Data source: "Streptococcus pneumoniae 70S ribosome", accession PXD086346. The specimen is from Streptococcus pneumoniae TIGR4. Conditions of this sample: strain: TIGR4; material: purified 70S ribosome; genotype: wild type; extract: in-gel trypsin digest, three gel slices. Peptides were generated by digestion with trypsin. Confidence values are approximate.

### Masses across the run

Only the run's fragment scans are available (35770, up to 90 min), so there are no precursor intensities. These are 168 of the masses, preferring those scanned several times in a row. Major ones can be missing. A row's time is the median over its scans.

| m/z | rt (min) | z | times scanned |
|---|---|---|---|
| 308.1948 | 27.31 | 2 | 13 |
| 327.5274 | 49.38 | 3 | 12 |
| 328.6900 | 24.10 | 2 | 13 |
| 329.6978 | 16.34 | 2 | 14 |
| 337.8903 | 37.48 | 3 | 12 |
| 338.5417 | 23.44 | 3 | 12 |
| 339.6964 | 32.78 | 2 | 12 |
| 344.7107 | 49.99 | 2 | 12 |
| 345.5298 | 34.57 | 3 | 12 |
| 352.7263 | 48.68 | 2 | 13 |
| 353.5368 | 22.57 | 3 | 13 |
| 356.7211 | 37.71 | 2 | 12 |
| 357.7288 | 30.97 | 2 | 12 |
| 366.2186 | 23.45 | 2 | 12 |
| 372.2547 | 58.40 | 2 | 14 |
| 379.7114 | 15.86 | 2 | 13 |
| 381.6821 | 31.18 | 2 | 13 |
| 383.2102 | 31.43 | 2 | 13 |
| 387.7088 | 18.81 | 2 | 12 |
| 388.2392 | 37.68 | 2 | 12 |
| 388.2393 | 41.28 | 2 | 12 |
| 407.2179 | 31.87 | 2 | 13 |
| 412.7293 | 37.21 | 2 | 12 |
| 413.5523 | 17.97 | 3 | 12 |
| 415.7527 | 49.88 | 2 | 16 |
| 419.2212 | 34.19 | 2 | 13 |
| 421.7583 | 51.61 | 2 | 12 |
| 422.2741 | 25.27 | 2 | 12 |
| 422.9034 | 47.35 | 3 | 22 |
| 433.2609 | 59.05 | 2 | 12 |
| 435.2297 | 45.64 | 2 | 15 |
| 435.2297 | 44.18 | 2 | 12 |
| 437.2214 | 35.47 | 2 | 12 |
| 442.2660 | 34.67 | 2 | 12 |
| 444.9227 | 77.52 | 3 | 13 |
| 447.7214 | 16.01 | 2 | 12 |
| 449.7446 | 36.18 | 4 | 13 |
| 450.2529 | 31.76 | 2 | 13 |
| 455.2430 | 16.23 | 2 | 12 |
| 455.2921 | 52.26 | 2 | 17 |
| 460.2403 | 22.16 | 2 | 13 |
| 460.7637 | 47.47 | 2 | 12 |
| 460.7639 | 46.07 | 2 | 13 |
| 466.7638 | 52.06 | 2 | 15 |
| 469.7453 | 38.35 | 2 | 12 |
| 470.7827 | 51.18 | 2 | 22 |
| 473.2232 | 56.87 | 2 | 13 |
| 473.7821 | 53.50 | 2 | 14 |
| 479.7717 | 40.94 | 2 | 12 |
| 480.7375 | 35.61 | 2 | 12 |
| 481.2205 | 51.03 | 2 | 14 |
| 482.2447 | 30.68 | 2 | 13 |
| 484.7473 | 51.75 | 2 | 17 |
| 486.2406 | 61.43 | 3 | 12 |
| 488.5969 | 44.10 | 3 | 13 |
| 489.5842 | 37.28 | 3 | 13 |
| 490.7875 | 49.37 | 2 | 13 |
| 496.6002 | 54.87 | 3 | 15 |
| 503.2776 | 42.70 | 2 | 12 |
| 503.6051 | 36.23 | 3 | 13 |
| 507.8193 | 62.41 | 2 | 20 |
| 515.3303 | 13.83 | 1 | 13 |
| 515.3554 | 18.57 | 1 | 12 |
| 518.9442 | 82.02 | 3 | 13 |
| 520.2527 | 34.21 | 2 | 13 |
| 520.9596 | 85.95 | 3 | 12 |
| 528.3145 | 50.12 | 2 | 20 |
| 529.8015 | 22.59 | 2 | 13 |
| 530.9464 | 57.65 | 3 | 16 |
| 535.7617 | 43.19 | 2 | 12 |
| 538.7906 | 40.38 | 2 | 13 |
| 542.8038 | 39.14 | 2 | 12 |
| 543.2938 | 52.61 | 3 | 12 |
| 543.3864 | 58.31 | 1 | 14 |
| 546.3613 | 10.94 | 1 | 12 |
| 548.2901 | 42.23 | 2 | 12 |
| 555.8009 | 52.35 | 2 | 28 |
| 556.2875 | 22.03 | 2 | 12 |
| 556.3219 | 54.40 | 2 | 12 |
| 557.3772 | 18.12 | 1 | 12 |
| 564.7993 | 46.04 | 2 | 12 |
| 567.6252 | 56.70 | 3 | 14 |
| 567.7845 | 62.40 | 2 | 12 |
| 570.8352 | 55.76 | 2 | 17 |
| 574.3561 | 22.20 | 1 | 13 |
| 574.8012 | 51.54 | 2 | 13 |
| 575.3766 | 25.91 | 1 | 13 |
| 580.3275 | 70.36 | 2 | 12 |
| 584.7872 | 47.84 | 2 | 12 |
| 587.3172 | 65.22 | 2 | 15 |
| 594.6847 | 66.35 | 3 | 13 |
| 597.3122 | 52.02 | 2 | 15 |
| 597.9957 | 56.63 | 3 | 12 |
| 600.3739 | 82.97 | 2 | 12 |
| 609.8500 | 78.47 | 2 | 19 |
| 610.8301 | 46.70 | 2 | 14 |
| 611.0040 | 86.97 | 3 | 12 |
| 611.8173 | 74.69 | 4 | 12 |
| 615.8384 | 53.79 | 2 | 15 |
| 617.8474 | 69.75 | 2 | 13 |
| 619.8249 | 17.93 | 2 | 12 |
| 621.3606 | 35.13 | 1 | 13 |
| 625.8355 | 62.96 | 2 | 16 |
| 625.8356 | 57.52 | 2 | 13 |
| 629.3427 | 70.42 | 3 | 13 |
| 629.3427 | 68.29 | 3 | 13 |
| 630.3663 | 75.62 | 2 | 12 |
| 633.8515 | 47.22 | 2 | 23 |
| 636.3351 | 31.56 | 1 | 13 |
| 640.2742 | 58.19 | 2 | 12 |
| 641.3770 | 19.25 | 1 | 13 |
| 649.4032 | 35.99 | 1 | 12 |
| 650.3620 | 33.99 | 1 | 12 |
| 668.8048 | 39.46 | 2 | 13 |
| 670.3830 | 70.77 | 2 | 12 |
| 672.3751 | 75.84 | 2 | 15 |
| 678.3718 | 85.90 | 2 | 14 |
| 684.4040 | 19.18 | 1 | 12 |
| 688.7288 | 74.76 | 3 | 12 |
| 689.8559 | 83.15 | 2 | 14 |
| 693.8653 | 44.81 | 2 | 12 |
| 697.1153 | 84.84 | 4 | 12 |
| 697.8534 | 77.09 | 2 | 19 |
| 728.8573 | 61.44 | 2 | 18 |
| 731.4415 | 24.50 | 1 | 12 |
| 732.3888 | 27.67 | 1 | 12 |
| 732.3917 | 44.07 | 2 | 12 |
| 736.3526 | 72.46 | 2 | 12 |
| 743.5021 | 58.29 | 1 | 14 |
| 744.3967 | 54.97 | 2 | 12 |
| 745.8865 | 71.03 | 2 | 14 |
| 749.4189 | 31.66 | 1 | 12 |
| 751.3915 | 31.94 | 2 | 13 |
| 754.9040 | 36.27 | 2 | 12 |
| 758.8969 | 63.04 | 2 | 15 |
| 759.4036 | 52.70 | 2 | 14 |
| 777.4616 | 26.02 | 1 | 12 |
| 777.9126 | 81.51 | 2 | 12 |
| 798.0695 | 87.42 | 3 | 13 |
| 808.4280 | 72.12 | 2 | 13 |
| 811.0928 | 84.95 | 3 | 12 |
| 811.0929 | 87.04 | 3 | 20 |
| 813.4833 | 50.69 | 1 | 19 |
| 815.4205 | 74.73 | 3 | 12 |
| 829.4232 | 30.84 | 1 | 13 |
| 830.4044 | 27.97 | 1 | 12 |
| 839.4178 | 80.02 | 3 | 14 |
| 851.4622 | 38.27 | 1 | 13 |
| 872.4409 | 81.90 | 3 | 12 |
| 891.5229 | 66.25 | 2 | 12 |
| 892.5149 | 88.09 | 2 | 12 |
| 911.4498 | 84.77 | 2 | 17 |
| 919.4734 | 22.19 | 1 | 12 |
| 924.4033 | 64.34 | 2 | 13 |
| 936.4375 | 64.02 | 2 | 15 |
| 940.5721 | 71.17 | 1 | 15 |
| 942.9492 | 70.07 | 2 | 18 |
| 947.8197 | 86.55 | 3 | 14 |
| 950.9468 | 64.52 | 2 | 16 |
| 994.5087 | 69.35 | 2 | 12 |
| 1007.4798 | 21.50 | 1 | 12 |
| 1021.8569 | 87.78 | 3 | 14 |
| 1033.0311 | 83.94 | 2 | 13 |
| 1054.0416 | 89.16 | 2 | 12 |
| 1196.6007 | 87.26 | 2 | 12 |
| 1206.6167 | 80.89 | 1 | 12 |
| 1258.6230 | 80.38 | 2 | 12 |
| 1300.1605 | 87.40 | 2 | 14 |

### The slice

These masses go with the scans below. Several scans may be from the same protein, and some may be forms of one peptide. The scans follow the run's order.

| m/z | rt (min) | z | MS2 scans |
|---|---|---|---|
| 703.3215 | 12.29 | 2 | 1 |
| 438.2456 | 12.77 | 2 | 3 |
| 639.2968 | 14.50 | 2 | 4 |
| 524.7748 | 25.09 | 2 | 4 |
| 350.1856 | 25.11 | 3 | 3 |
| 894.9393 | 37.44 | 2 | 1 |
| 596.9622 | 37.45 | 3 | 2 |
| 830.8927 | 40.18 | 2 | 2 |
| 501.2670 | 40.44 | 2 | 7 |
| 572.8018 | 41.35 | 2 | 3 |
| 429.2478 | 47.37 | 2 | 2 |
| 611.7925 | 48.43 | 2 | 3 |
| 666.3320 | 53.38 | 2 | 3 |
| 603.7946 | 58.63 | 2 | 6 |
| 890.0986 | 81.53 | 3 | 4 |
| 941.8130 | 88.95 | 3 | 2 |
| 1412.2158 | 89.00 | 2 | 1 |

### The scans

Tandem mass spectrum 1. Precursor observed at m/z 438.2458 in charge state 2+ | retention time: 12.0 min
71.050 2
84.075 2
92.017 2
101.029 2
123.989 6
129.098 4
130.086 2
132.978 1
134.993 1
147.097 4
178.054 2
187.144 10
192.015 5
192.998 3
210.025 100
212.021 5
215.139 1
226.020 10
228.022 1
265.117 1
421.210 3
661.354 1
Ranked matches:
1. TIAEDAKK: 60%
2. other: 40%
Source protein: Cell division protein FtsX (ftsX, Q8DQH3), if the peptide is right
Ion assignments: 130.09 = y1-NH3, 187.14 = a2, 215.14 = b2, 661.35 = y6

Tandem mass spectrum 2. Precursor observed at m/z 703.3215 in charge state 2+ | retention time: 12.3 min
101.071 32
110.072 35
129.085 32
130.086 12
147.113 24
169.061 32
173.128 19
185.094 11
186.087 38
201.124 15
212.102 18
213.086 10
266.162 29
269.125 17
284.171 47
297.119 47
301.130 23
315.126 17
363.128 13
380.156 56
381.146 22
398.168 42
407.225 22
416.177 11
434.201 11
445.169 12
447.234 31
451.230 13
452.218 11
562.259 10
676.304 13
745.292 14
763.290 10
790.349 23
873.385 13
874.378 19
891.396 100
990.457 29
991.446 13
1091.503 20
Ranked matches:
1. EGQTVTNNDYHK: 99%
Source protein: Cell division protein FtsX (ftsX, Q8DQH3)
Ion assignments: 101.07 = immonium Q, 110.07 = immonium H, 130.09 = y1-NH3, 147.11 = y1, 169.06 = b2-H2O, 173.13 = internal-TV-CO, 186.09 = internal-GQ, 201.12 = internal-TV, 266.16 = y2-H2O, 284.17 = y2, 297.12 = b3-H2O, 301.13 = internal-YH, 315.13 = b3, 398.17 = b4-H2O, 416.18 = b4, 445.17 = internal-TNND, 447.23 = y3, 562.26 = y4, 676.30 = y5, 790.35 = y6, 873.39 = y7-H2O, 874.38 = y7-NH3, 891.40 = y7, 990.46 = y8, 1091.50 = y9

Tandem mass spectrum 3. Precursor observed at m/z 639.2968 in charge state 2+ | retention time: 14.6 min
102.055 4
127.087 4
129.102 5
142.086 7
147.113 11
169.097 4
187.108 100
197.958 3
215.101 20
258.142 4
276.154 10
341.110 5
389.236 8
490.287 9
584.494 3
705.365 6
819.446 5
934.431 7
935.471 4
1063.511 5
Ranked matches:
1. DVEDNSQTIEK: 99%
Source protein: Cell division protein FtsX (ftsX, Q8DQH3)
Ion assignments: 102.06 = immonium E, 129.10 = y1-H2O, 147.11 = y1, 187.11 = a2, 215.10 = b2, 258.14 = y2-H2O, 276.15 = y2, 389.24 = y3, 490.29 = y4, 705.37 = y6, 934.43 = y8, 1063.51 = y9

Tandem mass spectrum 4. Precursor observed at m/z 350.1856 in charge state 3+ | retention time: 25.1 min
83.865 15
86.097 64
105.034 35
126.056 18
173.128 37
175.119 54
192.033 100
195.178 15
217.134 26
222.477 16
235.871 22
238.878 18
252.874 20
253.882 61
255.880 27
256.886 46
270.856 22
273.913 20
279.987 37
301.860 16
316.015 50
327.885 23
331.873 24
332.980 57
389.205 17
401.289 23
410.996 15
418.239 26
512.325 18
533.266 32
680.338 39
Ranked matches:
1. ASIPFDKDR: 99%
Source protein: 3-oxoacyl-[acyl-carrier-protein] synthase 2 (fabF, A0A0H2UNK4)
Ion assignments: 86.10 = immonium L/I, 175.12 = y1, 389.21 = y6++, 418.24 = y3, 533.27 = y4, 680.34 = y5

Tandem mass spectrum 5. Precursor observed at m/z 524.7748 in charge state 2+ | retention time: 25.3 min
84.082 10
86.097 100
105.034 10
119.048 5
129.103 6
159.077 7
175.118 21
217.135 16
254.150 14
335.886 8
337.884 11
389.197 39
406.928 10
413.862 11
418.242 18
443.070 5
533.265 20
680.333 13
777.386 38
Same neutral mass as scan 4, at another charge and at about the same time. Shared peaks include scan 4's y1, y3, y4, y5 and y6++.
Ranked matches:
1. ASIPFDKDR: 99%
Source protein: 3-oxoacyl-[acyl-carrier-protein] synthase 2 (fabF, A0A0H2UNK4)
Ion assignments: 84.08 = immonium K-NH3, 86.10 = immonium L/I, 159.08 = b2, 175.12 = y1, 254.15 = b3-H2O, 389.20 = y6++, 418.24 = y3, 533.27 = y4, 680.33 = y5, 777.39 = y6

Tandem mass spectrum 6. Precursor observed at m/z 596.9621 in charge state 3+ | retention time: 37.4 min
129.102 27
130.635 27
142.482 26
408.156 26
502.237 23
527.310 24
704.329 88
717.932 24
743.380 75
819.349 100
Ranked matches:
1. KIEGVSEVQDGGANTER: 90%
Source protein: Cell division protein FtsX (ftsX, Q8DQH3)
Ion assignments: 527.31 = b5, 704.33 = y7, 743.38 = b7, 819.35 = y8

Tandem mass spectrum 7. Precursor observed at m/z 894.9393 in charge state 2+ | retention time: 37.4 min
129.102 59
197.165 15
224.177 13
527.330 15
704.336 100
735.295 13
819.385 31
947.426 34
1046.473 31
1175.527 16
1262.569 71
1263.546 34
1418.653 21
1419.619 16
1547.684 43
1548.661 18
Ranked matches:
1. KIEGVSEVQDGGANTER: 90%
Source protein: Cell division protein FtsX (ftsX, Q8DQH3)
Ion assignments: 224.18 = b2-H2O, 704.34 = y7, 947.43 = y9, 1046.47 = y10, 1175.53 = y11, 1262.57 = y12, 1418.65 = y14, 1547.68 = y15

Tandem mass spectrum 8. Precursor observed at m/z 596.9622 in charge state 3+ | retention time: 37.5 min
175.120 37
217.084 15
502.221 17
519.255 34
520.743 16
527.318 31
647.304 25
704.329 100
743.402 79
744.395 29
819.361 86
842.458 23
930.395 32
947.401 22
Same precursor as scan 6 and at about the same time. Recurring here: scan 6's b5, y7 and y8.
Ranked matches:
1. KIEGVSEVQDGGANTER: 99%
Source protein: Cell division protein FtsX (ftsX, Q8DQH3)
Ion assignments: 175.12 = y1, 502.22 = y4-NH3, 519.26 = y4, 527.32 = b5, 647.30 = y6, 704.33 = y7, 743.40 = b7, 819.36 = y8, 842.46 = b8, 930.40 = y9-NH3, 947.40 = y9

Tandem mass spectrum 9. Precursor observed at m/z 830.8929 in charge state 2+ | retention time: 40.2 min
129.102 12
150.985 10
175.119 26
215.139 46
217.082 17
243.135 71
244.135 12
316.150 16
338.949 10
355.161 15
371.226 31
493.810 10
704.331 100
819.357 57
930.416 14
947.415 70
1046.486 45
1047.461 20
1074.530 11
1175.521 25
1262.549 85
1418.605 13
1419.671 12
Compared with scan 7, the neutral mass is about 128.09 Da lighter. Shared peaks include scan 7's y7, y9, y10, y11 and y12.
Ranked matches:
1. IEGVSEVQDGGANTER: 99%
Source protein: Cell division protein FtsX (ftsX, Q8DQH3)
Ion assignments: 175.12 = y1, 215.14 = a2, 217.08 = internal-SE, 243.14 = b2, 316.15 = internal-VSE, 704.33 = y7, 819.36 = y8, 947.42 = y9, 1046.49 = y10, 1175.52 = y11, 1262.55 = y12

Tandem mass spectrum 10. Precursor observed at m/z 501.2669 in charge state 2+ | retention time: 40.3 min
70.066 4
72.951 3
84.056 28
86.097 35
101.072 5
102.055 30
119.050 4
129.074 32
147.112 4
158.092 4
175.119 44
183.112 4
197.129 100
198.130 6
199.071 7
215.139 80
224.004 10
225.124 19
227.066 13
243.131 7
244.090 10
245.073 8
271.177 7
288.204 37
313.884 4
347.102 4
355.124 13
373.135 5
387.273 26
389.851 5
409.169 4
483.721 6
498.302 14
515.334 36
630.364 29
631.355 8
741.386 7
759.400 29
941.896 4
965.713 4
Ranked matches:
1. EIEDQVLR: 99%
Source protein: 3-oxoacyl-[acyl-carrier-protein] synthase 2 (fabF, A0A0H2UNK4)
Ion assignments: 86.10 = immonium L/I, 101.07 = immonium Q, 102.06 = a1, 158.09 = y1-NH3, 175.12 = y1, 215.14 = a2, 225.12 = b2-H2O, 243.13 = b2, 271.18 = y2-NH3, 288.20 = y2, 355.12 = internal-EDQ-H2O, 373.14 = internal-EDQ, 387.27 = y3, 498.30 = y4-NH3, 515.33 = y4, 630.36 = y5, 741.39 = y6-H2O, 759.40 = y6

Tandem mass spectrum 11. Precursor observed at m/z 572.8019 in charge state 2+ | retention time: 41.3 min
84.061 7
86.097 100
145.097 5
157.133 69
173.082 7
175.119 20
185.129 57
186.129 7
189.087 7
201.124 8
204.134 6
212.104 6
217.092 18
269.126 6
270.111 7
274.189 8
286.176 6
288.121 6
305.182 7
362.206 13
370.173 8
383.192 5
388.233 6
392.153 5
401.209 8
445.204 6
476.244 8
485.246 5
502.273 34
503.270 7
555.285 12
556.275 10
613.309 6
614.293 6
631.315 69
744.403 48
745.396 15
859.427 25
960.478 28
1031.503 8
Ranked matches:
1. LATDIENNVR: 99%
Source protein: Cell division protein FtsX (ftsX, Q8DQH3)
Ion assignments: 86.10 = immonium L/I, 157.13 = a2, 175.12 = y1, 185.13 = b2, 270.11 = internal-ATD-H2O, 274.19 = y2, 286.18 = b3, 288.12 = internal-ATD, 383.19 = b4-H2O, 388.23 = y3, 401.21 = b4, 485.25 = y4-NH3, 502.27 = y4, 613.31 = y5-H2O, 614.29 = y5-NH3, 631.32 = y5, 744.40 = y6, 859.43 = y7, 960.48 = y8, 1031.50 = y9

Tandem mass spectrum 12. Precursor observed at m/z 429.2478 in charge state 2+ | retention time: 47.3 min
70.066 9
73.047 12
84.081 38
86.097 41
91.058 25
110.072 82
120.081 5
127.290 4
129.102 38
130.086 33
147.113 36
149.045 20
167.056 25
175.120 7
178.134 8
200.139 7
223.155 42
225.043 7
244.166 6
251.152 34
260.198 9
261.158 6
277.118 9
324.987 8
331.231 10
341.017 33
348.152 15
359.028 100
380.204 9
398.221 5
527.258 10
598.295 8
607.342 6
Ranked matches:
1. HLFEALK: 99%
Source protein: Cell division protein FtsX (ftsX, Q8DQH3)
Ion assignments: 84.08 = immonium K-NH3, 86.10 = immonium L/I, 110.07 = immonium H, 120.08 = immonium F, 129.10 = y1-H2O, 130.09 = y1-NH3, 147.11 = y1, 223.16 = a2, 251.15 = b2, 260.20 = y2, 261.16 = internal-LF, 277.12 = internal-FE, 331.23 = y3, 348.15 = internal-FEA, 380.20 = b3-H2O, 398.22 = b3, 527.26 = b4, 598.30 = b5, 607.34 = y5

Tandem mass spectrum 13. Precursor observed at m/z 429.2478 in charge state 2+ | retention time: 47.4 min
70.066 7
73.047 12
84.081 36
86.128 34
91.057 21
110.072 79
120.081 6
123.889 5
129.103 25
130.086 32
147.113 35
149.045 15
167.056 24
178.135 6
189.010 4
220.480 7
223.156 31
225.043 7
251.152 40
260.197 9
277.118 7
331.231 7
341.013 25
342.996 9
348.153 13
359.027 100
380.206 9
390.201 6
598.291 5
The same precursor as scan 12 and at about the same time. The peaks in common include scan 12's b2, b5, y1, y2 and y3.
Ranked matches:
1. HLFEALK: 95%
Source protein: Cell division protein FtsX (ftsX, Q8DQH3)
Ion assignments: 84.08 = immonium K-NH3, 110.07 = immonium H, 120.08 = immonium F, 129.10 = y1-H2O, 130.09 = y1-NH3, 147.11 = y1, 223.16 = a2, 251.15 = b2, 260.20 = y2, 277.12 = internal-FE, 331.23 = y3, 348.15 = internal-FEA, 380.21 = b3-H2O, 390.20 = internal-LFE, 598.29 = b5

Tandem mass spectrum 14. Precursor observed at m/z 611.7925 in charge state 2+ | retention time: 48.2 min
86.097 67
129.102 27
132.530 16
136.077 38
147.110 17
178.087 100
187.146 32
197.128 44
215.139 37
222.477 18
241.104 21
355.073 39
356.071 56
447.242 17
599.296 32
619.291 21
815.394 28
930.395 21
Ranked matches:
1. LTEIM(ox)GDNWK: 90%
Source protein: Cell division protein FtsX (ftsX, Q8DQH3)
Ion assignments: 86.10 = immonium L/I, 129.10 = y1-H2O, 187.15 = a2, 197.13 = b2-H2O, 215.14 = b2, 447.24 = y3, 619.29 = y5

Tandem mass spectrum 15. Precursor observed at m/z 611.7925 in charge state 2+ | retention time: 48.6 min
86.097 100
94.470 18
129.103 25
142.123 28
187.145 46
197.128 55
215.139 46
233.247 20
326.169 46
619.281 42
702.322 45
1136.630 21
Ranked matches:
1. LTEIM(ox)GDNWK: 60%
2. other: 40%
Source protein: Cell division protein FtsX (ftsX, Q8DQH3), if the peptide is right
Ion assignments: 86.10 = immonium L/I, 129.10 = y1-H2O, 187.15 = a2, 197.13 = b2-H2O, 215.14 = b2, 326.17 = b3-H2O, 619.28 = y5, 702.32 = y6-CH4SO

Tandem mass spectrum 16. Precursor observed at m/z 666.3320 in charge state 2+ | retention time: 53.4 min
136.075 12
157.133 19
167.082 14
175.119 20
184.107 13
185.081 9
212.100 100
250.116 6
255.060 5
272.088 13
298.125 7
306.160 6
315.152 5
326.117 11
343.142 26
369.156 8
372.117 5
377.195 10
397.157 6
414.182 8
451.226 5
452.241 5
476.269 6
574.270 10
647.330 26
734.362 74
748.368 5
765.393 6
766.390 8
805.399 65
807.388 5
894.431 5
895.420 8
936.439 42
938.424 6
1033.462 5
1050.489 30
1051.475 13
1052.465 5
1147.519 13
Ranked matches:
1. ALPNMASGNVAMR: 99%
Source protein: 3-oxoacyl-[acyl-carrier-protein] synthase 2 (fabF, A0A0H2UNK4)
Ion assignments: 157.13 = a2, 175.12 = y1, 306.16 = y2, 343.14 = internal-PNM, 377.20 = y3, 414.18 = internal-PNMA, 476.27 = y4, 574.27 = y11++, 647.33 = y6, 734.36 = y7, 805.40 = y8, 936.44 = y9, 1033.46 = y10-NH3, 1050.49 = y10

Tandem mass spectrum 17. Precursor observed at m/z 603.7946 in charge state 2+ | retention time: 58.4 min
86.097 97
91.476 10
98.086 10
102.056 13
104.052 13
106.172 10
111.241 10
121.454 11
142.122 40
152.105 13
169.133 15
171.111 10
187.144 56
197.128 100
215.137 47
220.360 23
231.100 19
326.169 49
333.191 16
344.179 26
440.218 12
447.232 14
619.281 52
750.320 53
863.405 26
Against scan 14, this peptide measures about 16.00 Da lighter. Shared peaks include scan 14's b2, y3 and y5.
Ranked matches:
1. LTEIMGDNWK: 99%
Source protein: Cell division protein FtsX (ftsX, Q8DQH3)
Ion assignments: 86.10 = immonium L/I, 102.06 = immonium E, 104.05 = immonium M, 187.14 = a2, 197.13 = b2-H2O, 215.14 = b2, 326.17 = b3-H2O, 333.19 = y2, 344.18 = b3, 447.23 = y3, 619.28 = y5, 750.32 = y6, 863.41 = y7

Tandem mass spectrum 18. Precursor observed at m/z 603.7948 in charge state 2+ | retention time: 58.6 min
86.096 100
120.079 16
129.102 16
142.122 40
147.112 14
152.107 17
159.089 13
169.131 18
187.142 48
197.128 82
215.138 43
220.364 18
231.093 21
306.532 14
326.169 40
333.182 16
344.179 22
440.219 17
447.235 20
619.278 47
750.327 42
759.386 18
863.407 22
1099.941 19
The same precursor as scan 17 and at about the same time. Shared peaks include scan 17's b2, b3, y3, y5, y6 and y7.
Ranked matches:
1. LTEIMGDNWK: 99%
Source protein: Cell division protein FtsX (ftsX, Q8DQH3)
Ion assignments: 86.10 = immonium L/I, 129.10 = y1-H2O, 147.11 = y1, 159.09 = immonium W, 187.14 = a2, 197.13 = b2-H2O, 215.14 = b2, 326.17 = b3-H2O, 344.18 = b3, 447.24 = y3, 619.28 = y5, 750.33 = y6, 863.41 = y7

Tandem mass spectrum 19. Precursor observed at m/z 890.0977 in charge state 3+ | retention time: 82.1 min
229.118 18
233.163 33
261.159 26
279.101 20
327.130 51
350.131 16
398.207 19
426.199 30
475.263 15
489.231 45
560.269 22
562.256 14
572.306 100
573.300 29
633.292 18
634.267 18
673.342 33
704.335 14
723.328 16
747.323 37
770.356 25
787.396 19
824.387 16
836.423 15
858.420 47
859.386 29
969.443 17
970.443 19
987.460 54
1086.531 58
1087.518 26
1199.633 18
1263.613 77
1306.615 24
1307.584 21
Ranked matches:
1. IFEGDANPLYDAYIVEANTPNDVK: 99%
Source protein: a variant or close relative of Cell division protein FtsX (ftsX, Q8DQH3)
Ion assignments: 229.12 = internal-VE, 233.16 = a2, 261.16 = b2, 327.13 = internal-PND, 426.20 = internal-PNDV, 489.23 = internal-PLYD, 560.27 = internal-PLYDA, 562.26 = b5, 572.31 = y5, 633.29 = b6, 673.34 = y6, 747.32 = b7, 770.36 = y7-NH3, 787.40 = y7, 858.42 = y8, 970.44 = y9-NH3, 987.46 = y9, 1086.53 = y10, 1199.63 = y11, 1306.62 = b12

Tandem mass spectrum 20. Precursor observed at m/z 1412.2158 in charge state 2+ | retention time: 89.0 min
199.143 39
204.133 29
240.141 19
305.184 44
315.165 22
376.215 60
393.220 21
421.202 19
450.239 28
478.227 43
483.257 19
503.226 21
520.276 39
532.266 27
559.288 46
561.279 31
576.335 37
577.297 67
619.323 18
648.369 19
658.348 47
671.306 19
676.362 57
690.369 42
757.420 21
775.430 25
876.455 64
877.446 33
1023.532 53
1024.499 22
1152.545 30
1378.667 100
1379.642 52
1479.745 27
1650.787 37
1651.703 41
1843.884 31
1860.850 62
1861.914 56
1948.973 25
Ranked matches:
1. VVVTGYGVTSPIGNTPEEFWNSLATGK: 90%
Source protein: 3-oxoacyl-[acyl-carrier-protein] synthase 2 (fabF, A0A0H2UNK4)
Ion assignments: 199.14 = b2, 204.13 = y2, 305.18 = y3, 315.17 = internal-NSL, 376.22 = y4, 483.26 = internal-PIGNT, 576.34 = y6, 648.37 = a7, 658.35 = b7-H2O, 676.36 = b7, 690.37 = y7, 757.42 = b8-H2O, 775.43 = b8, 876.46 = y8, 1023.53 = y9, 1378.67 = y12, 1650.79 = y15, 1843.88 = y17-NH3

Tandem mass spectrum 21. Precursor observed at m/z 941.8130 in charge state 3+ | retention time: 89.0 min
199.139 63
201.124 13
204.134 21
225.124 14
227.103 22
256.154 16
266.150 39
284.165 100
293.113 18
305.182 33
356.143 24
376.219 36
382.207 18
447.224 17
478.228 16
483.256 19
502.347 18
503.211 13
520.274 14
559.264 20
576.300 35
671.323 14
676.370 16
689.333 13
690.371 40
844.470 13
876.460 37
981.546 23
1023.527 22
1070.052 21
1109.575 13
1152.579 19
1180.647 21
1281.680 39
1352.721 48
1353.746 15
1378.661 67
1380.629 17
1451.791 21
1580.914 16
The same neutral mass as scan 20, in a different charge state and at about the same time. Shared peaks include scan 20's b7, y2, y3, y4, y7, y8, y9 and y12.
Ranked matches:
1. VVVTGYGVTSPIGNTPEEFWNSLATGK: 90%
Source protein: 3-oxoacyl-[acyl-carrier-protein] synthase 2 (fabF, A0A0H2UNK4)
Ion assignments: 204.13 = y2, 305.18 = y3, 356.14 = internal-PEE, 376.22 = y4, 382.21 = internal-PIGN, 483.26 = internal-PIGNT, 503.21 = internal-PEEF, 676.37 = b7, 690.37 = y7, 876.46 = y8, 1023.53 = y9, 1152.58 = y10, 1378.66 = y12

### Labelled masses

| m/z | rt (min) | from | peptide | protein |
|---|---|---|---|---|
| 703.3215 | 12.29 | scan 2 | EGQTVTNNDYHK | ftsX |
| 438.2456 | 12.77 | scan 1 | TIAEDAKK (uncertain) | ftsX, if the peptide is right |
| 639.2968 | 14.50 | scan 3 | DVEDNSQTIEK | ftsX |
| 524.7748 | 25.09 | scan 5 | ASIPFDKDR | fabF |
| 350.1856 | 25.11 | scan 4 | ASIPFDKDR | fabF |
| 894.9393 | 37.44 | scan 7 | KIEGVSEVQDGGANTER | ftsX |
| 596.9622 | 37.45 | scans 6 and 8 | KIEGVSEVQDGGANTER | ftsX |
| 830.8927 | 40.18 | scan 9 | IEGVSEVQDGGANTER | ftsX |
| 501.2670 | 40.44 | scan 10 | EIEDQVLR | fabF |
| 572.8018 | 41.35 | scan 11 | LATDIENNVR | ftsX |
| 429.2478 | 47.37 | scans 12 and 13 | HLFEALK | ftsX |
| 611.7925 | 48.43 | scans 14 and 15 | LTEIM(ox)GDNWK | ftsX |
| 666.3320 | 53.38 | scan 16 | ALPNMASGNVAMR | fabF |
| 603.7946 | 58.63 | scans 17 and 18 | LTEIMGDNWK | ftsX |
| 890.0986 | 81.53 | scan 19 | IFEGDANPLYDAYIVEANTPNDVK | a variant or close relative of ftsX |
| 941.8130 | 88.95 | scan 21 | VVVTGYGVTSPIGNTPEEFWNSLATGK | fabF |
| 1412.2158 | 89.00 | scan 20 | VVVTGYGVTSPIGNTPEEFWNSLATGK | fabF |

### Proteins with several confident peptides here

- Scans 2, 3, 6, 7, 8, 9, 11, 12, 13, 14, 17, 18 and 19: 8 peptides of Cell division protein FtsX (ftsX, Q8DQH3) or of its close relatives. Scans 1 and 15 may belong here too.
- Scans 4, 5, 10, 16, 20 and 21: 4 peptides of 3-oxoacyl-[acyl-carrier-protein] synthase 2 (fabF, A0A0H2UNK4). These scans cover residues 6-32, 114-121, 138-150 and 218-226 of its 411 residues.